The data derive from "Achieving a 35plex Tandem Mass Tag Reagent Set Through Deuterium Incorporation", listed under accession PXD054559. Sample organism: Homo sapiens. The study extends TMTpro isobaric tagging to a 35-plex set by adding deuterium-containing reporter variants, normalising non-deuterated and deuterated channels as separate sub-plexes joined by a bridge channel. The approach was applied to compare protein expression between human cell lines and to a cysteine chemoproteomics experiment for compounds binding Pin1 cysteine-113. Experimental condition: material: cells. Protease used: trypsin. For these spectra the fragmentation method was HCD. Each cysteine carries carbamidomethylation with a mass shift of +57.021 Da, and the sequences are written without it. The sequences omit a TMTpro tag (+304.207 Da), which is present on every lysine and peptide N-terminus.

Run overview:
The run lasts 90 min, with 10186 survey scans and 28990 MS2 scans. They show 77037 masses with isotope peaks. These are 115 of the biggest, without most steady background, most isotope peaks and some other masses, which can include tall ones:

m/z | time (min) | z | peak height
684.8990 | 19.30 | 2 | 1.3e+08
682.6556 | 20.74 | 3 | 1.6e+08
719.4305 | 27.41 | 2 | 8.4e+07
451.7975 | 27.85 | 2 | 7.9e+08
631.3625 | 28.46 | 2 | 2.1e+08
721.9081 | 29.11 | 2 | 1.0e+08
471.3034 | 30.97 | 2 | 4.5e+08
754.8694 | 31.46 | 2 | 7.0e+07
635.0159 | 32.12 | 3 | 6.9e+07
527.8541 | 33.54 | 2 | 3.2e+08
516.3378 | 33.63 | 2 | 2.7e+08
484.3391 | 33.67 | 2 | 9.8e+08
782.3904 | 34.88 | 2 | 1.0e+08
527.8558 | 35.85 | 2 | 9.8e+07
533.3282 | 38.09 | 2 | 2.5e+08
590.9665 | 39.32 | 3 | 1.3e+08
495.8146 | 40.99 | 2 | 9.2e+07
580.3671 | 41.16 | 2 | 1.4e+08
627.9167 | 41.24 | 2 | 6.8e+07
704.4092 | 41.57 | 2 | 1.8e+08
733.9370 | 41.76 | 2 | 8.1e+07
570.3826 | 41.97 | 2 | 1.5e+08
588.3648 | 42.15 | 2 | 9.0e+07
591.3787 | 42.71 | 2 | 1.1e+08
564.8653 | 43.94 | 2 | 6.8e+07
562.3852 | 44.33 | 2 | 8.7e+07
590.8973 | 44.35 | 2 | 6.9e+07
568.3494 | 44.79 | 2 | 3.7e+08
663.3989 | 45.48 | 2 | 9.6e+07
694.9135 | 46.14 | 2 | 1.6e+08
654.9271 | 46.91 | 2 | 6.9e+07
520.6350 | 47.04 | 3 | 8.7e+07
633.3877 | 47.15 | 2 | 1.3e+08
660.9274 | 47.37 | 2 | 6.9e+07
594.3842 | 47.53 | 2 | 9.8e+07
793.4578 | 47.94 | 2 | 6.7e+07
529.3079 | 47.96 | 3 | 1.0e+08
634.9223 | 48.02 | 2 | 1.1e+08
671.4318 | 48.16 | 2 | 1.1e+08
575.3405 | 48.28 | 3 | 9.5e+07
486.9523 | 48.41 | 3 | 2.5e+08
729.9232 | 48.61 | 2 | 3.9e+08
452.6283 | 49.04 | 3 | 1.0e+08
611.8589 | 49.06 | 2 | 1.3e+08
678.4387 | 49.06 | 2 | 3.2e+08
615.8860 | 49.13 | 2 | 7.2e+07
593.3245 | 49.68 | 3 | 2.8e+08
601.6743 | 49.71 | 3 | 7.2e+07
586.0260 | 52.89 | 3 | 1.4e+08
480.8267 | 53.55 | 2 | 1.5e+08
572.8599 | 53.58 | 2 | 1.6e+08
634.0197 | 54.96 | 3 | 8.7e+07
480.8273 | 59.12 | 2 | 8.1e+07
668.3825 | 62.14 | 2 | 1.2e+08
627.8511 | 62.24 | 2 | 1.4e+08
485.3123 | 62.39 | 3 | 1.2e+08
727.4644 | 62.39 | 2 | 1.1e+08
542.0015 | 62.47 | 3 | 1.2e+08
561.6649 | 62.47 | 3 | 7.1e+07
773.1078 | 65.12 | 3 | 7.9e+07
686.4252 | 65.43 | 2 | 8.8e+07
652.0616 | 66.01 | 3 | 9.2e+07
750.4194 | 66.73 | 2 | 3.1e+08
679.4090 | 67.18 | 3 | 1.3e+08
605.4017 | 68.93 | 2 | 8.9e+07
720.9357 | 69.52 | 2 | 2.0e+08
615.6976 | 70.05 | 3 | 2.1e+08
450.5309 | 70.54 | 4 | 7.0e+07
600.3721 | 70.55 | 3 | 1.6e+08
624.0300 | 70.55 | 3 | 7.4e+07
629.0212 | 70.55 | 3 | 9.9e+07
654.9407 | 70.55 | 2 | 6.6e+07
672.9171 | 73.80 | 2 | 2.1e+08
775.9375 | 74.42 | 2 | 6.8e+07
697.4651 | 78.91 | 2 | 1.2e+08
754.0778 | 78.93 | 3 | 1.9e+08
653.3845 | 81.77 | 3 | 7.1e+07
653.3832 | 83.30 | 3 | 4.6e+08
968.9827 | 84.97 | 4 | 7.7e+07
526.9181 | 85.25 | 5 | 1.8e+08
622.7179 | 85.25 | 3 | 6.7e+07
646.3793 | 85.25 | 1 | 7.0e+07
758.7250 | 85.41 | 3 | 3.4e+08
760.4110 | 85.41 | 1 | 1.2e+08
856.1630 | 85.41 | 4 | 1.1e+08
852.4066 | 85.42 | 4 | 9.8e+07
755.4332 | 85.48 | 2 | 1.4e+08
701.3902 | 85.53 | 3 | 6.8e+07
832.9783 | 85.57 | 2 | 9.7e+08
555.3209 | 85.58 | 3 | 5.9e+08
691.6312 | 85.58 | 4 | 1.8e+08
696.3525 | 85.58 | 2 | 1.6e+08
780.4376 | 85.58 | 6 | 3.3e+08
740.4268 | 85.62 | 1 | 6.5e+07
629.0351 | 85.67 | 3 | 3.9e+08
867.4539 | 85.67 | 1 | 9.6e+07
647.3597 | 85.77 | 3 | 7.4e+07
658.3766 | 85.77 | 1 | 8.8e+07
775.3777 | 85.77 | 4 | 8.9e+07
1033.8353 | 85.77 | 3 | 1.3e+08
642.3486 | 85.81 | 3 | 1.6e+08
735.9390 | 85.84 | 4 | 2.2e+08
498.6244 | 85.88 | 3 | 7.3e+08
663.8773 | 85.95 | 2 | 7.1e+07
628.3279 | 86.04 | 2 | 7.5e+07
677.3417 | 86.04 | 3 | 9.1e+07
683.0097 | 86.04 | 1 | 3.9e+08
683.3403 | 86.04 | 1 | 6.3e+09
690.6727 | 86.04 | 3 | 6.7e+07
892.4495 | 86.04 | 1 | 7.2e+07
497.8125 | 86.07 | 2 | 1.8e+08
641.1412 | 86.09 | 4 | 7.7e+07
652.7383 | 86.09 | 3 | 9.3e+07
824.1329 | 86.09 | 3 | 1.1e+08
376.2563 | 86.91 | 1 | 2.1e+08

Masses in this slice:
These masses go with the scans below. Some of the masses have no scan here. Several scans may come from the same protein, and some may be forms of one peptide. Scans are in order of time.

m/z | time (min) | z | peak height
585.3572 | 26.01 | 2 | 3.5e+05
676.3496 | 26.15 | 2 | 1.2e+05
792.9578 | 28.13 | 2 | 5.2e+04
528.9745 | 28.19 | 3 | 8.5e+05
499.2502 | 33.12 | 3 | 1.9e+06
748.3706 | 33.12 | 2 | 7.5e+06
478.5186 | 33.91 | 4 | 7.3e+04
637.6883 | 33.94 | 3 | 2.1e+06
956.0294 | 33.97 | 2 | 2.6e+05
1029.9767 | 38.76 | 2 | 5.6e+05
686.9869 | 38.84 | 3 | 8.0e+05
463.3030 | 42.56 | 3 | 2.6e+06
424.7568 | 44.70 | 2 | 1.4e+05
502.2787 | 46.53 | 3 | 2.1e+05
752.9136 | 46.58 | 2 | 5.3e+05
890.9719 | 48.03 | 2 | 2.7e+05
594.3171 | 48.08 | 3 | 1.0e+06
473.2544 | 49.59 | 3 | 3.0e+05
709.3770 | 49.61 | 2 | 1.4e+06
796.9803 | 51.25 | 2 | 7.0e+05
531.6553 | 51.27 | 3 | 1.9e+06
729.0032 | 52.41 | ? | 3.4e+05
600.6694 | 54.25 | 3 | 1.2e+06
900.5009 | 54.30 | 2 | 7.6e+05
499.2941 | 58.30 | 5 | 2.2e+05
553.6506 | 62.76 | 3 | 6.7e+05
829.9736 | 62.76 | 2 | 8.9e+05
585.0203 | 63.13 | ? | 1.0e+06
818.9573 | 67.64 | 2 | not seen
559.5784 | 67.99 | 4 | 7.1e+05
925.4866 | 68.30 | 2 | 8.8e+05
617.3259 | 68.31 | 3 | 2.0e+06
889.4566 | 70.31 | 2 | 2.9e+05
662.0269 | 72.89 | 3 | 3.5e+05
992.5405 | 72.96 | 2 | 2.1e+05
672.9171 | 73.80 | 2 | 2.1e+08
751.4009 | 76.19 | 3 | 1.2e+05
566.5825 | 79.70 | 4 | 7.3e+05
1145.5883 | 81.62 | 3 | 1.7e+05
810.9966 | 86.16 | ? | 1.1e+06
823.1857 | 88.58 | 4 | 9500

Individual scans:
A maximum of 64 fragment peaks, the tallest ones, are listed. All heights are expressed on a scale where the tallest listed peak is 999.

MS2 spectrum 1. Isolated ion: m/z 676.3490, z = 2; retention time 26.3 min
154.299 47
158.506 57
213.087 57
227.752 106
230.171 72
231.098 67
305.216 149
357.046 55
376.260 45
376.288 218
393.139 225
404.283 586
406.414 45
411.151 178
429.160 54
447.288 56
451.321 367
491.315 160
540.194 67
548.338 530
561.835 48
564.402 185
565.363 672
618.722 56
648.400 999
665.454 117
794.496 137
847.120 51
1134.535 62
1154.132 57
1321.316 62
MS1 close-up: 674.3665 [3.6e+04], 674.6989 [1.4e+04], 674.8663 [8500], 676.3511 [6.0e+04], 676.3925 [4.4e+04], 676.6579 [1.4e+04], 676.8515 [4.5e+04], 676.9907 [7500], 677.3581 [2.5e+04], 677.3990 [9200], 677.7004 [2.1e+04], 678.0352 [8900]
Peak annotations: none
Suggested sequence: unknown

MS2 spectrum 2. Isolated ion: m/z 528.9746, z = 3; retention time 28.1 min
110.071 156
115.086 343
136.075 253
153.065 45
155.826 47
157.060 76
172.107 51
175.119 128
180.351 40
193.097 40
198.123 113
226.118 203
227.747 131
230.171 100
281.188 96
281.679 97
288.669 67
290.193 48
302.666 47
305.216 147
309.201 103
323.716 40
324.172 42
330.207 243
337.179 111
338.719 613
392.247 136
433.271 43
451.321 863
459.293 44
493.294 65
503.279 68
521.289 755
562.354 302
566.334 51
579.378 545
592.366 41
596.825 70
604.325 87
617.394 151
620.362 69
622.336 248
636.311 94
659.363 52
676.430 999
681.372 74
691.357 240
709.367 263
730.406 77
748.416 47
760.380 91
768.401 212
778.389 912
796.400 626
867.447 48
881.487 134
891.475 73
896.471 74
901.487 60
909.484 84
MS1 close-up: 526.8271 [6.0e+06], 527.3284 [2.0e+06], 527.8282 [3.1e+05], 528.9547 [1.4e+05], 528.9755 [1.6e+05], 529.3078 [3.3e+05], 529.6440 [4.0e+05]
Peak annotations: 451.321 [y1 +K], 579.378 [y2 +Q], 290.193 [y2++], 676.430 [y3 +P], 338.719 [y3++], 392.247 [b1 +S], 521.289 [b2 +E], 622.336 [b3 +T], 709.367 [b4 +S], 796.400 [b5 +S], 909.484 [b6 +L], 562.354 [y2-NH3], 281.679 [y2-NH3++], 330.207 [y3-NH3++], 503.279 [b2-H2O], 604.325 [b3-H2O], 691.357 [b4-H2O], 778.389 [b5-H2O], 891.475 [b6-H2O], 493.294 [a2], 681.372 [a4], 768.401 [a5], 881.487 [a6], 198.123 [int(PQ-CO)], 226.118 [int(PQ)], 305.216 [tag ion]
Suggested sequence: SETSSLPQK
Posterior probability: 99%

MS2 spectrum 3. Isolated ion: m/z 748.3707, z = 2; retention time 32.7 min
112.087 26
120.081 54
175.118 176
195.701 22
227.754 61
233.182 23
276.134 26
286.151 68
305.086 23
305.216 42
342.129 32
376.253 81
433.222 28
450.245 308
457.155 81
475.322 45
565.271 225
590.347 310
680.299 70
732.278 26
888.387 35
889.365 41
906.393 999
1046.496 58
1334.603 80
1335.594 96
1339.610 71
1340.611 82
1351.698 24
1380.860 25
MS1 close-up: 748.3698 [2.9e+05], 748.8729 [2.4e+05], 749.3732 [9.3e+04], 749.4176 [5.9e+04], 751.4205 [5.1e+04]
Peak annotations: 175.118 [y1 +R], 450.245 [y3 +FQ], 565.271 [y4 +D], 680.299 [y5 +D], 906.393 [y7 +PE], 376.253 [b1 +A], 475.322 [b2 +V], 590.347 [b3 +D], 1046.496 [b7], 286.151 [y2-NH3], 433.222 [y3-NH3], 888.387 [y7-H2O], 889.365 [y7-NH3], 276.134 [int(FQ)], 342.129 [int(DPE)], 457.155 [int(DPED)], 732.278 [int(PEDDFQ)], 112.087 [imm. R-NH3], 120.081 [imm. F], 305.216 [tag ion]
Suggested sequence: AVDPEDDFQR
Posterior probability: 99%

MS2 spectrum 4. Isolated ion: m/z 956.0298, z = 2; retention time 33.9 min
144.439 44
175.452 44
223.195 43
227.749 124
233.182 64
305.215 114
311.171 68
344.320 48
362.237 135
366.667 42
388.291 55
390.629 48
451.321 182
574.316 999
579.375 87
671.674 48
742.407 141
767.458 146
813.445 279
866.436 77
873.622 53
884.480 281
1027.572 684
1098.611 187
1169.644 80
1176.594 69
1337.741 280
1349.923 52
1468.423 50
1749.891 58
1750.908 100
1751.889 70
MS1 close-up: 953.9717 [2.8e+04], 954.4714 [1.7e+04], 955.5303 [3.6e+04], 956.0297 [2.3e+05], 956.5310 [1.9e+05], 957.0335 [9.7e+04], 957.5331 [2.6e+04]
Peak annotations: 451.321 [y1 +K], 579.375 [y2 +Q], 767.458 [y4 +ST], 1027.572 [y6 +PY], 1098.611 [y7 +A], 1169.644 [y8 +A], 1337.741 [y10 +PA], 362.237 [b1 +G], 574.316 [b3 +PD], 742.407 [b5 +PA], 813.445 [b6 +A], 884.480 [b7 +A], 311.171 [int(PAAA)], 305.215 [tag ion]
Suggested sequence: GPDPAAAPYSTQK
Posterior probability: 99%

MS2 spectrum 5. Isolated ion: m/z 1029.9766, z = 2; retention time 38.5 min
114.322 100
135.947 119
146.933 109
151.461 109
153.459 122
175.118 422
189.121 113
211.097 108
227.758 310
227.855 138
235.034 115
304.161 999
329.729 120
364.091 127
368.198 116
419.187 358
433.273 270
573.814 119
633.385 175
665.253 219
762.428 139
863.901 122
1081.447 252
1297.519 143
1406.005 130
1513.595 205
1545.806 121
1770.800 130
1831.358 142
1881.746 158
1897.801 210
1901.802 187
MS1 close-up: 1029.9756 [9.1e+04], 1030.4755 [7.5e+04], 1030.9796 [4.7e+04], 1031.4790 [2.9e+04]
Peak annotations: 175.118 [y1 +R], 304.161 [y2 +E], 419.187 [y3 +D], 665.253 [y5 +MD], 1081.447 [y9], 1297.519 [y11 +SE], 1513.595 [y13 +SE], 433.273 [b1 +Q], 633.385 [b3 +LS], 762.428 [b4 +E]
Suggested sequence: QLSESESSLEMDDER
Posterior probability: 99%

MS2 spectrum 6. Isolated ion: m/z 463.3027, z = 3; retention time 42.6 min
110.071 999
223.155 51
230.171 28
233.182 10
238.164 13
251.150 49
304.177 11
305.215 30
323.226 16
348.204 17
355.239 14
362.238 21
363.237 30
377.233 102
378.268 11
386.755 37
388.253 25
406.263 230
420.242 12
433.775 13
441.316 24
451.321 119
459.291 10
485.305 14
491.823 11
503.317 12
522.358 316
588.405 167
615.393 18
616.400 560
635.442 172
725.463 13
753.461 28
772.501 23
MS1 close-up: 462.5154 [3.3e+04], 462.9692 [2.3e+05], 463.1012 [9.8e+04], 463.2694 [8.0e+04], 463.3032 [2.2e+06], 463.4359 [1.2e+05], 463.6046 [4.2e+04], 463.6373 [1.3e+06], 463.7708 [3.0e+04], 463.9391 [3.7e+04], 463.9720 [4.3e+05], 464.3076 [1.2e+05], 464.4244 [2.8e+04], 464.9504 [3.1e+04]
Peak annotations: 451.321 [y1 +K], 522.358 [y2 +A], 635.442 [y3 +L], 772.501 [y4 +H], 386.755 [y4++], 491.823 [y6++ +PL], 406.263 [b1 +T], 503.317 [b2 +P], 616.400 [b3 +L], 753.461 [b4 +H], 377.233 [b4++], 433.775 [b5++ +L], 485.305 [b2-H2O], 378.268 [a1], 588.405 [a3], 725.463 [a4], 223.155 [int(LH-CO)], 251.150 [int(LH)], 348.204 [int(PLH)], 110.071 [imm. H], 305.215 [tag ion]
Suggested sequence: TPLHLAK
Posterior probability: 99%

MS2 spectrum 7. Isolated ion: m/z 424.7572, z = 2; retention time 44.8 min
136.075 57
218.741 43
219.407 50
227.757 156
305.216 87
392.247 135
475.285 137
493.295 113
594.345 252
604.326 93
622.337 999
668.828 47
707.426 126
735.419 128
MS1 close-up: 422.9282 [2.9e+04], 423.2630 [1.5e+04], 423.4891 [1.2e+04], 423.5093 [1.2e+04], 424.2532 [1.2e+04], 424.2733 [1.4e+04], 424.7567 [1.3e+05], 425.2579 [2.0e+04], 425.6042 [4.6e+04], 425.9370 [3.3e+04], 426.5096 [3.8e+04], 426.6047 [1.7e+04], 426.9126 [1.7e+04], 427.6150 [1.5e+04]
Peak annotations: none
Suggested sequence: unknown

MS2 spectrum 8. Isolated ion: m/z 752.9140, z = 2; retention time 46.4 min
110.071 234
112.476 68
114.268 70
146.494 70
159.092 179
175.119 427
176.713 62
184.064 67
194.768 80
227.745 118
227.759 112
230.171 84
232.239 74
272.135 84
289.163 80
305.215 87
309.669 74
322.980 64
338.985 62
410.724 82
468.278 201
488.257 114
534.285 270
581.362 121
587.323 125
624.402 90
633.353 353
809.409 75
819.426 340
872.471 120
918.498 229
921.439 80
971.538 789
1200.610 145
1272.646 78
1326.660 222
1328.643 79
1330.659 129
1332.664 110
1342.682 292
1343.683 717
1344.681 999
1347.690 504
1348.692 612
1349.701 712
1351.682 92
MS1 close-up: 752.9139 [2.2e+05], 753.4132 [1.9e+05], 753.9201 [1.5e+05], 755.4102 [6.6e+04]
Peak annotations: 175.119 [y1 +R], 289.163 [y2 +N], 488.257 [y4 +AQ], 587.323 [y5 +V], 872.471 [y7 +WV], 971.538 [y8 +V], 534.285 [b3 +GGD], 633.353 [b4 +V], 819.426 [b5 +W], 918.498 [b6 +V], 272.135 [y2-NH3], 159.092 [imm. W], 305.215 [tag ion]
Suggested sequence: GGDVWVVAQNR
Posterior probability: 99%

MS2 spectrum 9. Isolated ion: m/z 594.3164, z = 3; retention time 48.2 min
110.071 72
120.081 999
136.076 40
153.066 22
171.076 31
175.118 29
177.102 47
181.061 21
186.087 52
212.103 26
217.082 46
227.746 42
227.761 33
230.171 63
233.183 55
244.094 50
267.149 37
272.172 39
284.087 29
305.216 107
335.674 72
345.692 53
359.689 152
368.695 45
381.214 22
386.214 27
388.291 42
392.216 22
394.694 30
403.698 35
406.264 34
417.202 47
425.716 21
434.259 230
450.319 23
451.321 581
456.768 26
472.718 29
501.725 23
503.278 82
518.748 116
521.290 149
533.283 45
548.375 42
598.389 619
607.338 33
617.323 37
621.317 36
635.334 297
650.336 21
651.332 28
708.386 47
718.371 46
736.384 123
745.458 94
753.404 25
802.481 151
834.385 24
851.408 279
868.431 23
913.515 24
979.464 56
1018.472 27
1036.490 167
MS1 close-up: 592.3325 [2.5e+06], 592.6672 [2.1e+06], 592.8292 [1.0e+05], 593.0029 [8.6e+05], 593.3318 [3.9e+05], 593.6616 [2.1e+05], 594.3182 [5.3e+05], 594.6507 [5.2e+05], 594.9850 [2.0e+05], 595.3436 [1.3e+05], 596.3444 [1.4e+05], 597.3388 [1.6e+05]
Peak annotations: 451.321 [y1 +K], 598.389 [y2 +F], 745.458 [y3 +F], 802.481 [y4 +G], 434.259 [b1 +E], 521.290 [b2 +S], 635.334 [b3 +N], 736.384 [b4 +T], 851.408 [b5 +D], 979.464 [b6 +Q], 1036.490 [b7 +G], 913.515 [y5-NH3], 503.278 [b2-H2O], 617.323 [b3-H2O], 718.371 [b4-H2O], 834.385 [b5-NH3], 1018.472 [b7-H2O], 406.264 [a1], 607.338 [a3], 708.386 [a4], 186.087 [int(QG)], 217.082 [int(TD)], 244.094 [int(DQ)], 120.081 [imm. F], 305.216 [tag ion]
Suggested sequence: ESNTDQGFFK
Posterior probability: 99%

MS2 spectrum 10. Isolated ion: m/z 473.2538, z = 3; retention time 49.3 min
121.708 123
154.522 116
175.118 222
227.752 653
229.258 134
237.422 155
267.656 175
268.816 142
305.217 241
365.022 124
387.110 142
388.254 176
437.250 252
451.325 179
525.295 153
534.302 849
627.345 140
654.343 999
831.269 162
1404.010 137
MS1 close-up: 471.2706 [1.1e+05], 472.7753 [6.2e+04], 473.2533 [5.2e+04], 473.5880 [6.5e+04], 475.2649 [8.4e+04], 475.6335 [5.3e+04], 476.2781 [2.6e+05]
Peak annotations: 175.118 [y1 +R], 437.250 [y3 +VY], 534.302 [y4 +P], 267.656 [y4++], 525.295 [b2 +YG], 654.343 [b3 +E]
Suggested sequence: YGEVMPVYR
Posterior probability: 98%

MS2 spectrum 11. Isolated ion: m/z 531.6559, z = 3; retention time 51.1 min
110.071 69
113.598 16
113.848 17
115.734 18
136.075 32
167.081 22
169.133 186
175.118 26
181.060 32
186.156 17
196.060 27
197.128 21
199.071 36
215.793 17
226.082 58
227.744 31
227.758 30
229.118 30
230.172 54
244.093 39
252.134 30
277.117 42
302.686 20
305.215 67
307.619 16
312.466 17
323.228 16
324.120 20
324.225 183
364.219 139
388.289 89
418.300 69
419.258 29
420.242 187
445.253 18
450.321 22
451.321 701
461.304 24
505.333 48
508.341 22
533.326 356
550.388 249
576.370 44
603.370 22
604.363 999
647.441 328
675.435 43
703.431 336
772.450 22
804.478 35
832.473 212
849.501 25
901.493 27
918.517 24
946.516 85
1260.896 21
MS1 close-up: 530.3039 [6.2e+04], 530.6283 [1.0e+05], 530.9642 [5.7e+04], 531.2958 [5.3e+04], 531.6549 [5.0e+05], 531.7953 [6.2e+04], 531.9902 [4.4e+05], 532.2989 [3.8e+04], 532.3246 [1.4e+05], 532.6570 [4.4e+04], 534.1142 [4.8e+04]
Peak annotations: 451.321 [y1 +K], 550.388 [y2 +V], 647.441 [y3 +P], 324.225 [y3++], 420.242 [b1 +D], 533.326 [b2 +L], 604.363 [b3 +A], 703.431 [b4 +V], 832.473 [b5 +E], 946.516 [b6 +N], 505.333 [a2], 576.370 [a3], 675.435 [a4], 804.478 [a5], 918.517 [a6], 169.133 [int(PV-CO)], 197.128 [int(PV)], 226.082 [int(EN-H2O)], 229.118 [int(VE)], 244.093 [int(EN)], 305.215 [tag ion]
Suggested sequence: DLAVENPVK
Posterior probability: 99%

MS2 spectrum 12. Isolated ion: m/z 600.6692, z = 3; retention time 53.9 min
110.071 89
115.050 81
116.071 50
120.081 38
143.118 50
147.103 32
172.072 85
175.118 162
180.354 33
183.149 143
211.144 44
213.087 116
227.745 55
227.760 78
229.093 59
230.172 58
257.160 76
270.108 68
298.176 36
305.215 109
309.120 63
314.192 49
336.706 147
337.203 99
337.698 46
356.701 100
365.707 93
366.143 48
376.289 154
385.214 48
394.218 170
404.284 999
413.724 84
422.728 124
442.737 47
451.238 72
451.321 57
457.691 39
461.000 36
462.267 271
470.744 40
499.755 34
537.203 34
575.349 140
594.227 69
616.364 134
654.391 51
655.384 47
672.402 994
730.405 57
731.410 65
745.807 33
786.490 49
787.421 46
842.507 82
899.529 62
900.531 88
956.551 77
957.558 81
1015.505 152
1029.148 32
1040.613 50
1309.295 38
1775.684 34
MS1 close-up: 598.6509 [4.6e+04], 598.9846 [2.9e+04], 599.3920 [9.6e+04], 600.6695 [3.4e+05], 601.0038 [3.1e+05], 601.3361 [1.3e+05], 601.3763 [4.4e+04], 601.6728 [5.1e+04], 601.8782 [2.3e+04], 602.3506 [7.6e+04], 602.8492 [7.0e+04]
Peak annotations: 175.118 [y1 +R], 462.267 [y4 +STV], 575.349 [y5 +I], 672.402 [y6 +P], 336.706 [y6++], 842.507 [y8 +GL], 899.529 [y9 +G], 956.551 [y10 +G], 404.284 [b1 +V], 616.364 [b3 +PN[+0.9840]], 730.405 [b5 +GG], 787.421 [b6 +G], 1015.505 [b10], 257.160 [y2-NH3], 654.391 [y6-H2O], 376.289 [a1], 115.050 [int(GG)], 172.072 [int(GGG)], 183.149 [int(LP-CO)], 211.144 [int(LP)], 213.087 [int(PN[+0.9840])], 229.093 [int(GGGG)], 270.108 [int(PN[+0.9840]G)], 298.176 [int(PIS)], 305.215 [tag ion], 957.558 [y10 iso1]
Suggested sequence: VPN[+0.9840]GGGGGGGLPISTVR
Posterior probability: 98%

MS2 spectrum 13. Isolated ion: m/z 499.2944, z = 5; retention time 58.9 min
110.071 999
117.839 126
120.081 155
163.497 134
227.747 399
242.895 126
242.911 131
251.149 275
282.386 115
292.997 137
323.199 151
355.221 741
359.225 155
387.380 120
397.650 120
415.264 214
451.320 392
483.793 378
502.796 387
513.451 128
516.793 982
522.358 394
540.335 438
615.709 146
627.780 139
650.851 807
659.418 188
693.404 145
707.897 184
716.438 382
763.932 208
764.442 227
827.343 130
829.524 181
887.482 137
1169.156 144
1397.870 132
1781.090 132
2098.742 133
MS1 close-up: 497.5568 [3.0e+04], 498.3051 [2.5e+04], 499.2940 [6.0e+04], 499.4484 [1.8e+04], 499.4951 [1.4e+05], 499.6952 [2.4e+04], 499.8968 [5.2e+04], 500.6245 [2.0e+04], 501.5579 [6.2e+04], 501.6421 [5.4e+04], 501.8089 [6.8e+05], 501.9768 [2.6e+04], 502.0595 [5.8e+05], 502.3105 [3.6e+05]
Peak annotations: 451.320 [y1 +K], 522.358 [y2 +A], 659.418 [y3 +H], 716.438 [y4 +G], 829.524 [y5 +I], 415.264 [y5++], 483.793 [y6++ +H], 540.335 [y7++ +L], 355.221 [b3++ +TRF], 516.793 [b6++ +PPE], 650.851 [b9++ +PNG], 763.932 [b11++ +IL], 251.149 [int(LH)], 110.071 [imm. H], 120.081 [imm. F]
Suggested sequence: TRFPPEPNGILHIGHAK
Posterior probability: 99%

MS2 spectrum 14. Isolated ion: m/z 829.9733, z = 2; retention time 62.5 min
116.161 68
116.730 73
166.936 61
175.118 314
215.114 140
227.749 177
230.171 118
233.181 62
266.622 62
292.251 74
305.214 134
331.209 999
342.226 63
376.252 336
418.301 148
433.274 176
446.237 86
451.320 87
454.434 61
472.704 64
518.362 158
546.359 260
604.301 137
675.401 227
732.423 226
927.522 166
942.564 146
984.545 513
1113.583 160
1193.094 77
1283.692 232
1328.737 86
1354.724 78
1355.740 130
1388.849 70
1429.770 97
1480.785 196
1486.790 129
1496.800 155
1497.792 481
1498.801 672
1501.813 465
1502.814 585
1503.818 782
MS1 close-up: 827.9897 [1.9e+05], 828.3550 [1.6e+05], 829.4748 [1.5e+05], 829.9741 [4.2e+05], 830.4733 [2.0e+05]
Peak annotations: 175.118 [y1 +R], 331.209 [y3 +VG], 446.237 [y4 +D], 604.301 [y6 +AS], 927.522 [y9 +PLL], 984.545 [y10 +G], 1113.583 [y11 +E], 1283.692 [y13 +GI], 376.252 [b1 +A], 433.274 [b2 +G], 546.359 [b3 +I], 675.401 [b4 +E], 732.423 [b5 +G], 942.564 [b7 +PL], 1328.737 [b11], 215.114 [y2-NH3], 518.362 [a3], 305.214 [tag ion]
Suggested sequence: AGIEGPLLASDVGR
Posterior probability: 99%

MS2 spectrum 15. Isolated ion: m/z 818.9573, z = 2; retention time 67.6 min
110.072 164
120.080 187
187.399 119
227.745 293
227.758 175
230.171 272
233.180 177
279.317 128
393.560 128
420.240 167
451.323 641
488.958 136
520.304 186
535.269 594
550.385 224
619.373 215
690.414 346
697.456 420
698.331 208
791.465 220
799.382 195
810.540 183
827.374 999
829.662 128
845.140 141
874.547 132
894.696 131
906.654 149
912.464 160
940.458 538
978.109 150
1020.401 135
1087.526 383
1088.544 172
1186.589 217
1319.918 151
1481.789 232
Peak annotations: 451.323 [y1 +K], 550.385 [y2 +V], 697.456 [y3 +F], 810.540 [y4 +I], 420.240 [b1 +D], 535.269 [b2 +D], 698.331 [b3 +Y], 827.374 [b4 +E], 940.458 [b5 +I], 1087.526 [b6 +F], 1186.589 [b7 +V], 799.382 [a4], 912.464 [a5], 120.080 [imm. F]
Suggested sequence: DDYEIFVK
Posterior probability: 99%

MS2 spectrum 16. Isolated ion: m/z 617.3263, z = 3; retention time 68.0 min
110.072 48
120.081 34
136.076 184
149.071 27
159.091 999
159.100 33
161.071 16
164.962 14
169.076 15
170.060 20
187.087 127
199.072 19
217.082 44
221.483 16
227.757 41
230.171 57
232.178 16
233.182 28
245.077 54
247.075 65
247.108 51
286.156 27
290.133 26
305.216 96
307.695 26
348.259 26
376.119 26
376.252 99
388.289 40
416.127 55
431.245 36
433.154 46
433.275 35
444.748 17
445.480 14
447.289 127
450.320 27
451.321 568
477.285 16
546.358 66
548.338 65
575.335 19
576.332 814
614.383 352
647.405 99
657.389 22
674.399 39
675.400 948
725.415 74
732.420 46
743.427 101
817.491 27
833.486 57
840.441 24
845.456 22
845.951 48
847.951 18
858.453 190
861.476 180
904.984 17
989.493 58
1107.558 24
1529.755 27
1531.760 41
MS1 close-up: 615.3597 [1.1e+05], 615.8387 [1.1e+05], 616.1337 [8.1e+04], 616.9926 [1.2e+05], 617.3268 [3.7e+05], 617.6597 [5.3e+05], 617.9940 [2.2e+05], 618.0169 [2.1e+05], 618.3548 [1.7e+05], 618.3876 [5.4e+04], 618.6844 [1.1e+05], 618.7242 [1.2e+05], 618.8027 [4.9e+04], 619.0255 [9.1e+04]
Peak annotations: 451.321 [y1 +K], 614.383 [y2 +Y], 307.695 [y2++], 743.427 [y3 +E], 858.453 [y4 +D], 989.493 [y5 +M], 376.252 [b1 +A], 447.289 [b2 +A], 576.332 [b3 +E], 675.400 [b4 +V], 861.476 [b5 +W], 725.415 [y3-H2O], 840.441 [y4-H2O], 657.389 [b4-H2O], 348.259 [a1], 548.338 [a3], 647.405 [a4], 833.486 [a5], 217.082 [int(DE-CO)], 245.077 [int(DE)], 247.075 [int(MD)], 286.156 [int(VW)], 376.119 [int(MDE)], 433.154 [int(WMD)], 136.076 [imm. Y], 159.091 [imm. W], 305.216 [tag ion]
Suggested sequence: AAEVWMDEYK
Posterior probability: 99%

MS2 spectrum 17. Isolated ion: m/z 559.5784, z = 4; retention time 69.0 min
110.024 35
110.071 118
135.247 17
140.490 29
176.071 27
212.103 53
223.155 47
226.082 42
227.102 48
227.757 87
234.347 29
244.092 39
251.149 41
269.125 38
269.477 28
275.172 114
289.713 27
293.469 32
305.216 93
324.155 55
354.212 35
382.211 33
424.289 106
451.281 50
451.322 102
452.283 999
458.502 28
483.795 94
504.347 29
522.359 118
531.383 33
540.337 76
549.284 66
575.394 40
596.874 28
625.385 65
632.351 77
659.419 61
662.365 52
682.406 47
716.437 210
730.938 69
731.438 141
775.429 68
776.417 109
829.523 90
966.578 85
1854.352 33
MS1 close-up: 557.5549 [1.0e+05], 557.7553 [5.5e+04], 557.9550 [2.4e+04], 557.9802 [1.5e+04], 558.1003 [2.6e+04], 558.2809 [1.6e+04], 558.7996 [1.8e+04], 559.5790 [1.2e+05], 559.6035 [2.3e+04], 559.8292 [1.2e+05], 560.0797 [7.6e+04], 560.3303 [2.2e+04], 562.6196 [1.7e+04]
Against scan 13, this peptide measures about 257.15 Da lighter. Shared peaks include that scan's y1, y2, y3, y4, y5, y6++ and y7++.
Peak annotations: 451.322 [y1 +K], 522.359 [y2 +A], 659.419 [y3 +H], 716.437 [y4 +G], 829.523 [y5 +I], 966.578 [y6 +H], 483.795 [y6++], 540.337 [y7++ +L], 596.874 [y8++ +I], 625.385 [y9++ +G], 682.406 [y10++ +N], 730.938 [y11++ +P], 452.283 [b1 +F], 775.429 [b4 +PPE], 504.347 [y2-H2O], 424.289 [a1], 212.103 [int(PN)], 223.155 [int(LH-CO)], 227.102 [int(PE)], 251.149 [int(LH)], 269.125 [int(PNG)], 324.155 [int(PPE)], 382.211 [int(PNGI)], 632.351 [int(PNGILH)], 110.071 [imm. H], 305.216 [tag ion]
Suggested sequence: FPPEPNGILHIGHAK
Posterior probability: 99%

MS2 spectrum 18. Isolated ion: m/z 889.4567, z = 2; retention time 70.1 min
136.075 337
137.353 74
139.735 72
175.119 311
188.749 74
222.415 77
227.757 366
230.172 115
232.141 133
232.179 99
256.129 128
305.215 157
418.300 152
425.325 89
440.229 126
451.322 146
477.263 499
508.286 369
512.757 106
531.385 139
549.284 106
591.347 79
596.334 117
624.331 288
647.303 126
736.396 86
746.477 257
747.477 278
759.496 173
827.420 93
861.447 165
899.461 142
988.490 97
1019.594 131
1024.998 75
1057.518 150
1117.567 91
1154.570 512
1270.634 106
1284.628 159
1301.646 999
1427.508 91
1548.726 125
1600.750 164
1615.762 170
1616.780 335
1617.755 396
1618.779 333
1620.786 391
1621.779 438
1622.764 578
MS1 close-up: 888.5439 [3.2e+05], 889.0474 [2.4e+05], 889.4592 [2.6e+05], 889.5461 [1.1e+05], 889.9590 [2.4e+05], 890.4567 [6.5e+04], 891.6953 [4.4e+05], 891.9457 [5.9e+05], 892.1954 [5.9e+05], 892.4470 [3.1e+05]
Peak annotations: 175.119 [y1 +R], 232.141 [y2 +G], 508.286 [y4 +YI], 736.396 [y6 +VE], 899.461 [y7 +Y], 1057.518 [y9 +GT], 1154.570 [y10 +P], 1301.646 [y11 +F], 477.263 [b2 +GD], 624.331 [b3 +F], 1270.634 [b9], 1284.628 [y11-NH3], 861.447 [b6-H2O], 596.334 [a3], 256.129 [int(PGT)], 647.303 [int(PGTYVE)], 136.075 [imm. Y], 305.215 [tag ion]
Suggested sequence: GDFPGTYVEYIGR
Posterior probability: 99%

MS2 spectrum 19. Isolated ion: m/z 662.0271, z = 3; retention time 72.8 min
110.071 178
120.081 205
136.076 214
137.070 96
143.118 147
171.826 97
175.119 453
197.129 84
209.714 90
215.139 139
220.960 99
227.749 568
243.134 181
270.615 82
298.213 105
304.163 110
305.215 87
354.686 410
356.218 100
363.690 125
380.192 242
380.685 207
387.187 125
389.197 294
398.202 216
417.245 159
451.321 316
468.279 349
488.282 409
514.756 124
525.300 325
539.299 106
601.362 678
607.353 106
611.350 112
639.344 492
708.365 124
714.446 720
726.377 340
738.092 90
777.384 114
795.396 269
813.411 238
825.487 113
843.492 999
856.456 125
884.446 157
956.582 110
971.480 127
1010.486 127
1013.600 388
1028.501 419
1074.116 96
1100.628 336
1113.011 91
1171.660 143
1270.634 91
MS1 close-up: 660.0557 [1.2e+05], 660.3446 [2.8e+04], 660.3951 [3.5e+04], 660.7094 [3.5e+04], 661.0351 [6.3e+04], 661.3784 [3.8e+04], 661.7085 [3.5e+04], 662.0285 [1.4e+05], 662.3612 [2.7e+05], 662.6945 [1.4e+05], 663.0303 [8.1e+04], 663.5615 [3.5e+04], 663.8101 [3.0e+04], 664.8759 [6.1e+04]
Peak annotations: 175.119 [y1 +R], 304.163 [y2 +E], 417.245 [y3 +I], 488.282 [y4 +A], 601.362 [y5 +L], 714.446 [y6 +I], 843.492 [y7 +E], 956.582 [y8 +I], 1013.600 [y9 +G], 1100.628 [y10 +S], 1171.660 [y11 +A], 468.279 [b1 +Y], 525.300 [b2 +G], 639.344 [b3 +N], 726.377 [b4 +S], 813.411 [b5 +S], 884.446 [b6 +A], 971.480 [b7 +S], 1028.501 [b8 +G], 1270.634 [b10 +IE], 825.487 [y7-H2O], 708.365 [b4-H2O], 795.396 [b5-H2O], 1010.486 [b8-H2O], 611.350 [a3], 856.456 [a6], 215.139 [int(IE-CO)], 243.134 [int(IE)], 298.213 [int(ILA)], 356.218 [int(IEI)], 387.187 [int(SGIE)], 136.076 [imm. Y], 305.215 [tag ion]
Suggested sequence: YGNSSASGIEILAIER
Posterior probability: 99%

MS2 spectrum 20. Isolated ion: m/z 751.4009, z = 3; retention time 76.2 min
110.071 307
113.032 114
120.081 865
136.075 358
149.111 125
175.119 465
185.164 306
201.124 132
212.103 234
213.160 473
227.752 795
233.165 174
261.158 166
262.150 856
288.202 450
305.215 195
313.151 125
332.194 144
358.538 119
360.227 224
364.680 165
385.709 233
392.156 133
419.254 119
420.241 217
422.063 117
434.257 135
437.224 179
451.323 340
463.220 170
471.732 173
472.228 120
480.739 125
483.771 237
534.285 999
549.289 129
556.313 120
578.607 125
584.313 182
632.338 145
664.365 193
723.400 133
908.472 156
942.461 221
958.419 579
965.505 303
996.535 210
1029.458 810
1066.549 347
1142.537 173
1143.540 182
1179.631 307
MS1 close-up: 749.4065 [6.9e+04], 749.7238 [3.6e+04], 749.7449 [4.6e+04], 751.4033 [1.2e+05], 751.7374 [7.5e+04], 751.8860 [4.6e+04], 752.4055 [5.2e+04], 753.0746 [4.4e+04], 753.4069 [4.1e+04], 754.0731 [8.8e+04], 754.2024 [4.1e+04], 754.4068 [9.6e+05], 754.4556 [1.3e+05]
Peak annotations: 175.119 [y1 +R], 288.202 [y2 +L], 632.338 [y5 +QTD], 908.472 [y7 +YI], 965.505 [y8 +G], 1066.549 [y9 +T], 1179.631 [y10 +L], 420.241 [b1 +D], 534.285 [b2 +N], 942.461 [b6-H2O], 136.075 [imm. Y], 305.215 [tag ion]
Suggested sequence: DNPNQSLLTGYIQTDLR
Posterior probability: 99%

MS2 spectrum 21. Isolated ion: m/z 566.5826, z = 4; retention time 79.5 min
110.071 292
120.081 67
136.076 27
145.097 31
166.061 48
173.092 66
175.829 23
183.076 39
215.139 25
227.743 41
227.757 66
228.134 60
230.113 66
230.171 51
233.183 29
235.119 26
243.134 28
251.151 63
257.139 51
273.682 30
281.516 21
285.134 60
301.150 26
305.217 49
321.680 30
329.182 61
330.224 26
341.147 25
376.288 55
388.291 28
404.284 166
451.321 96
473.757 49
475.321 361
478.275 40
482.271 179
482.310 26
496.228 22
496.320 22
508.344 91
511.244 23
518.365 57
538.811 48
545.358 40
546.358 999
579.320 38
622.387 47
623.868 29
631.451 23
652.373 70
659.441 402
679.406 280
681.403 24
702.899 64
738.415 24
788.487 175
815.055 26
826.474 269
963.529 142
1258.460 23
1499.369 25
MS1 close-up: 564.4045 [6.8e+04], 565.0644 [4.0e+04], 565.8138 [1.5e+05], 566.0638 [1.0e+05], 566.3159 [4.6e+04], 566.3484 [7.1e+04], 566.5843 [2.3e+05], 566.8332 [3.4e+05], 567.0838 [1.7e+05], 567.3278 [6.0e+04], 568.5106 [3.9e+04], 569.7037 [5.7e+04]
Peak annotations: 451.321 [y1 +K], 508.344 [y2 +G], 622.387 [y3 +N], 679.406 [y4 +G], 826.474 [y5 +F], 963.529 [y6 +H], 482.271 [y6++], 538.811 [y7++ +I], 623.868 [y9++ +AV], 652.373 [y10++ +G], 702.899 [y11++ +T], 738.415 [y12++ +A], 404.284 [b1 +V], 475.321 [b2 +A], 546.358 [b3 +A], 659.441 [b4 +I], 788.487 [b5 +E], 473.757 [y6-NH3++], 376.288 [a1], 518.365 [a3], 631.451 [a4], 145.097 [int(AT-CO)], 173.092 [int(AT)], 215.139 [int(IE-CO)], 228.134 [int(GAV)], 230.113 [int(ATG)], 243.134 [int(IE)], 251.151 [int(IH)], 257.139 [int(HF-CO)], 285.134 [int(HF)], 301.150 [int(ATGA)], 329.182 [int(TGAV)], 110.071 [imm. H], 120.081 [imm. F], 305.217 [tag ion]
Suggested sequence: VAAIEATGAVIHFGNGK
Posterior probability: 99%

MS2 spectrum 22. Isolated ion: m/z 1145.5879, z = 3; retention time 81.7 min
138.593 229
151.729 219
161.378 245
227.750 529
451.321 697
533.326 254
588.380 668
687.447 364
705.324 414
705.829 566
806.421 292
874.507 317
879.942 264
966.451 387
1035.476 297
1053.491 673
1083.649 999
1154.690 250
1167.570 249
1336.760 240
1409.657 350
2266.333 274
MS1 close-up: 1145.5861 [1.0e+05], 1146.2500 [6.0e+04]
Peak annotations: 451.321 [y1 +K], 588.380 [y2 +H], 687.447 [y3 +V], 1083.649 [y7], 1154.690 [y8 +A], 533.326 [b2 +VE], 806.421 [b5 +GDT], 966.451 [b6 +C], 1053.491 [b7 +S], 1409.657 [b10 +LNE], 1035.476 [b7-H2O]
Suggested sequence: VEGDTCSLNEFTITGSTYAPIGEVHK selected as M+1
Posterior probability: 90%

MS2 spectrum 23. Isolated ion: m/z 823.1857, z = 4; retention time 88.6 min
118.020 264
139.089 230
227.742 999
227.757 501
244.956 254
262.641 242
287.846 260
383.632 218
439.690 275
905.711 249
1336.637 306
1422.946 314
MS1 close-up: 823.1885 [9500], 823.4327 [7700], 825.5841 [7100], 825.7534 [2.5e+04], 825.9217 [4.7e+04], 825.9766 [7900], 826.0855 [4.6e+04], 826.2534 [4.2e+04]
Peak annotations: none
Suggested sequence: unassigned

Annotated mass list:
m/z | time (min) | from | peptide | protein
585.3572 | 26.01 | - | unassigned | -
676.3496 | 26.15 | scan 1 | unassigned | -
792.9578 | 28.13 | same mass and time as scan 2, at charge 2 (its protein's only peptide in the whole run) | SETSSLPQK | CFAP36 (rests on one peptide)
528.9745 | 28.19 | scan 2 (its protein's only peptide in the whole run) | SETSSLPQK | CFAP36 (rests on one peptide)
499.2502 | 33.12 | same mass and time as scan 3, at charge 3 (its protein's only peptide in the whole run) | AVDPEDDFQR | EBNA1BP2 (rests on one peptide)
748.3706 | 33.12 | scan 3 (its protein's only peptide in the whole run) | AVDPEDDFQR | EBNA1BP2 (rests on one peptide)
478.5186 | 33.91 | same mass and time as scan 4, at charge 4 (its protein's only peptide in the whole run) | GPDPAAAPYSTQK | ITPRID2 (rests on one peptide)
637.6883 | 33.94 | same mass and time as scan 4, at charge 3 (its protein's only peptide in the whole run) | GPDPAAAPYSTQK | ITPRID2 (rests on one peptide)
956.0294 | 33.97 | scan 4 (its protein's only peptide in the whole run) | GPDPAAAPYSTQK | ITPRID2 (rests on one peptide)
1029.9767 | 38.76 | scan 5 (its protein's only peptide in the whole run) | QLSESESSLEMDDER | CCDC6 (rests on one peptide)
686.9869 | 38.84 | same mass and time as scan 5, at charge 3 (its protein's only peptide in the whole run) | QLSESESSLEMDDER | CCDC6 (rests on one peptide)
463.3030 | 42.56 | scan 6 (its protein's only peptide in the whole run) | TPLHLAK | ANKRD54 (rests on one peptide)
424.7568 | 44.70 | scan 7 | unassigned | -
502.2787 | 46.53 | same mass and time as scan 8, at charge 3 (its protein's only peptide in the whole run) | GGDVWVVAQNR | GTPBP10 (rests on one peptide)
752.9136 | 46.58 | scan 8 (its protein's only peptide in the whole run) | GGDVWVVAQNR | GTPBP10 (rests on one peptide)
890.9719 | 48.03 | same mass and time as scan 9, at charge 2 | ESNTDQGFFK | CBX8
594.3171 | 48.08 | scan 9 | ESNTDQGFFK | CBX8
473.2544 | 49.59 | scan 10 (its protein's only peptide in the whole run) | YGEVMPVYR | TMED8 (rests on one peptide)
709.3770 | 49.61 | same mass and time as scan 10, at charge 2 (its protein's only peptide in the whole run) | YGEVMPVYR | TMED8 (rests on one peptide)
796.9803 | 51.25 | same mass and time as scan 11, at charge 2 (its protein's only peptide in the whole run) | DLAVENPVK | BCS1L (rests on one peptide)
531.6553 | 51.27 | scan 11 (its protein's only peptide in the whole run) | DLAVENPVK | BCS1L (rests on one peptide)
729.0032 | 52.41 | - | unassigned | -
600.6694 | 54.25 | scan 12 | VPN[+0.9840]GGGGGGGLPISTVR | CDK4
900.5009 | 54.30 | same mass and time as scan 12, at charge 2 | VPN[+0.9840]GGGGGGGLPISTVR | CDK4
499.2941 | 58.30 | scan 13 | TRFPPEPNGILHIGHAK | QARS1
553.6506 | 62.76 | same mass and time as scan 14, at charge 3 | AGIEGPLLASDVGR | SON
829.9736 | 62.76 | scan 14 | AGIEGPLLASDVGR | SON
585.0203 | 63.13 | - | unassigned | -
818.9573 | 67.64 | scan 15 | DDYEIFVK | SON
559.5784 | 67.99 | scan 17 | FPPEPNGILHIGHAK | QARS1
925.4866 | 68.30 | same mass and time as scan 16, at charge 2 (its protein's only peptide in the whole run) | AAEVWMDEYK | GALNT2 (or a close relative) (rests on one peptide)
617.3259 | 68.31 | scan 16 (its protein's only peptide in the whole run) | AAEVWMDEYK | GALNT2 (or a close relative) (rests on one peptide)
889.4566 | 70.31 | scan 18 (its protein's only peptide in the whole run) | GDFPGTYVEYIGR | PIK3R1 (rests on one peptide)
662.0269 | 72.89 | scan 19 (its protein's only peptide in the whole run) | YGNSSASGIEILAIER | TBC1D23 (rests on one peptide)
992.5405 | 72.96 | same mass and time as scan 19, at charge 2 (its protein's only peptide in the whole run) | YGNSSASGIEILAIER | TBC1D23 (rests on one peptide)
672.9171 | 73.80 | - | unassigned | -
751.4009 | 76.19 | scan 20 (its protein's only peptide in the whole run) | DNPNQSLLTGYIQTDLR | STARD4 (rests on one peptide)
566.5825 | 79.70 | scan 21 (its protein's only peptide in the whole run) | VAAIEATGAVIHFGNGK | DNAAF5 (rests on one peptide)
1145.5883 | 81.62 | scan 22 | VEGDTCSLNEFTITGSTYAPIGEVHK selected as M+1 | ATP2A2
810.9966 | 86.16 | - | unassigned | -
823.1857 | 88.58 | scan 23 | unassigned | -

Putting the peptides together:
- Scans 13 and 17: 2 peptides of Glutamine--tRNA ligase (QARS1, P47897). These scans cover residues 266-282 of its 775 residues.
- Scans 14 and 15: 2 peptides of Protein SON (SON, P18583). These scans cover residues 1750-1763 and 1788-1795 of its 2426 residues.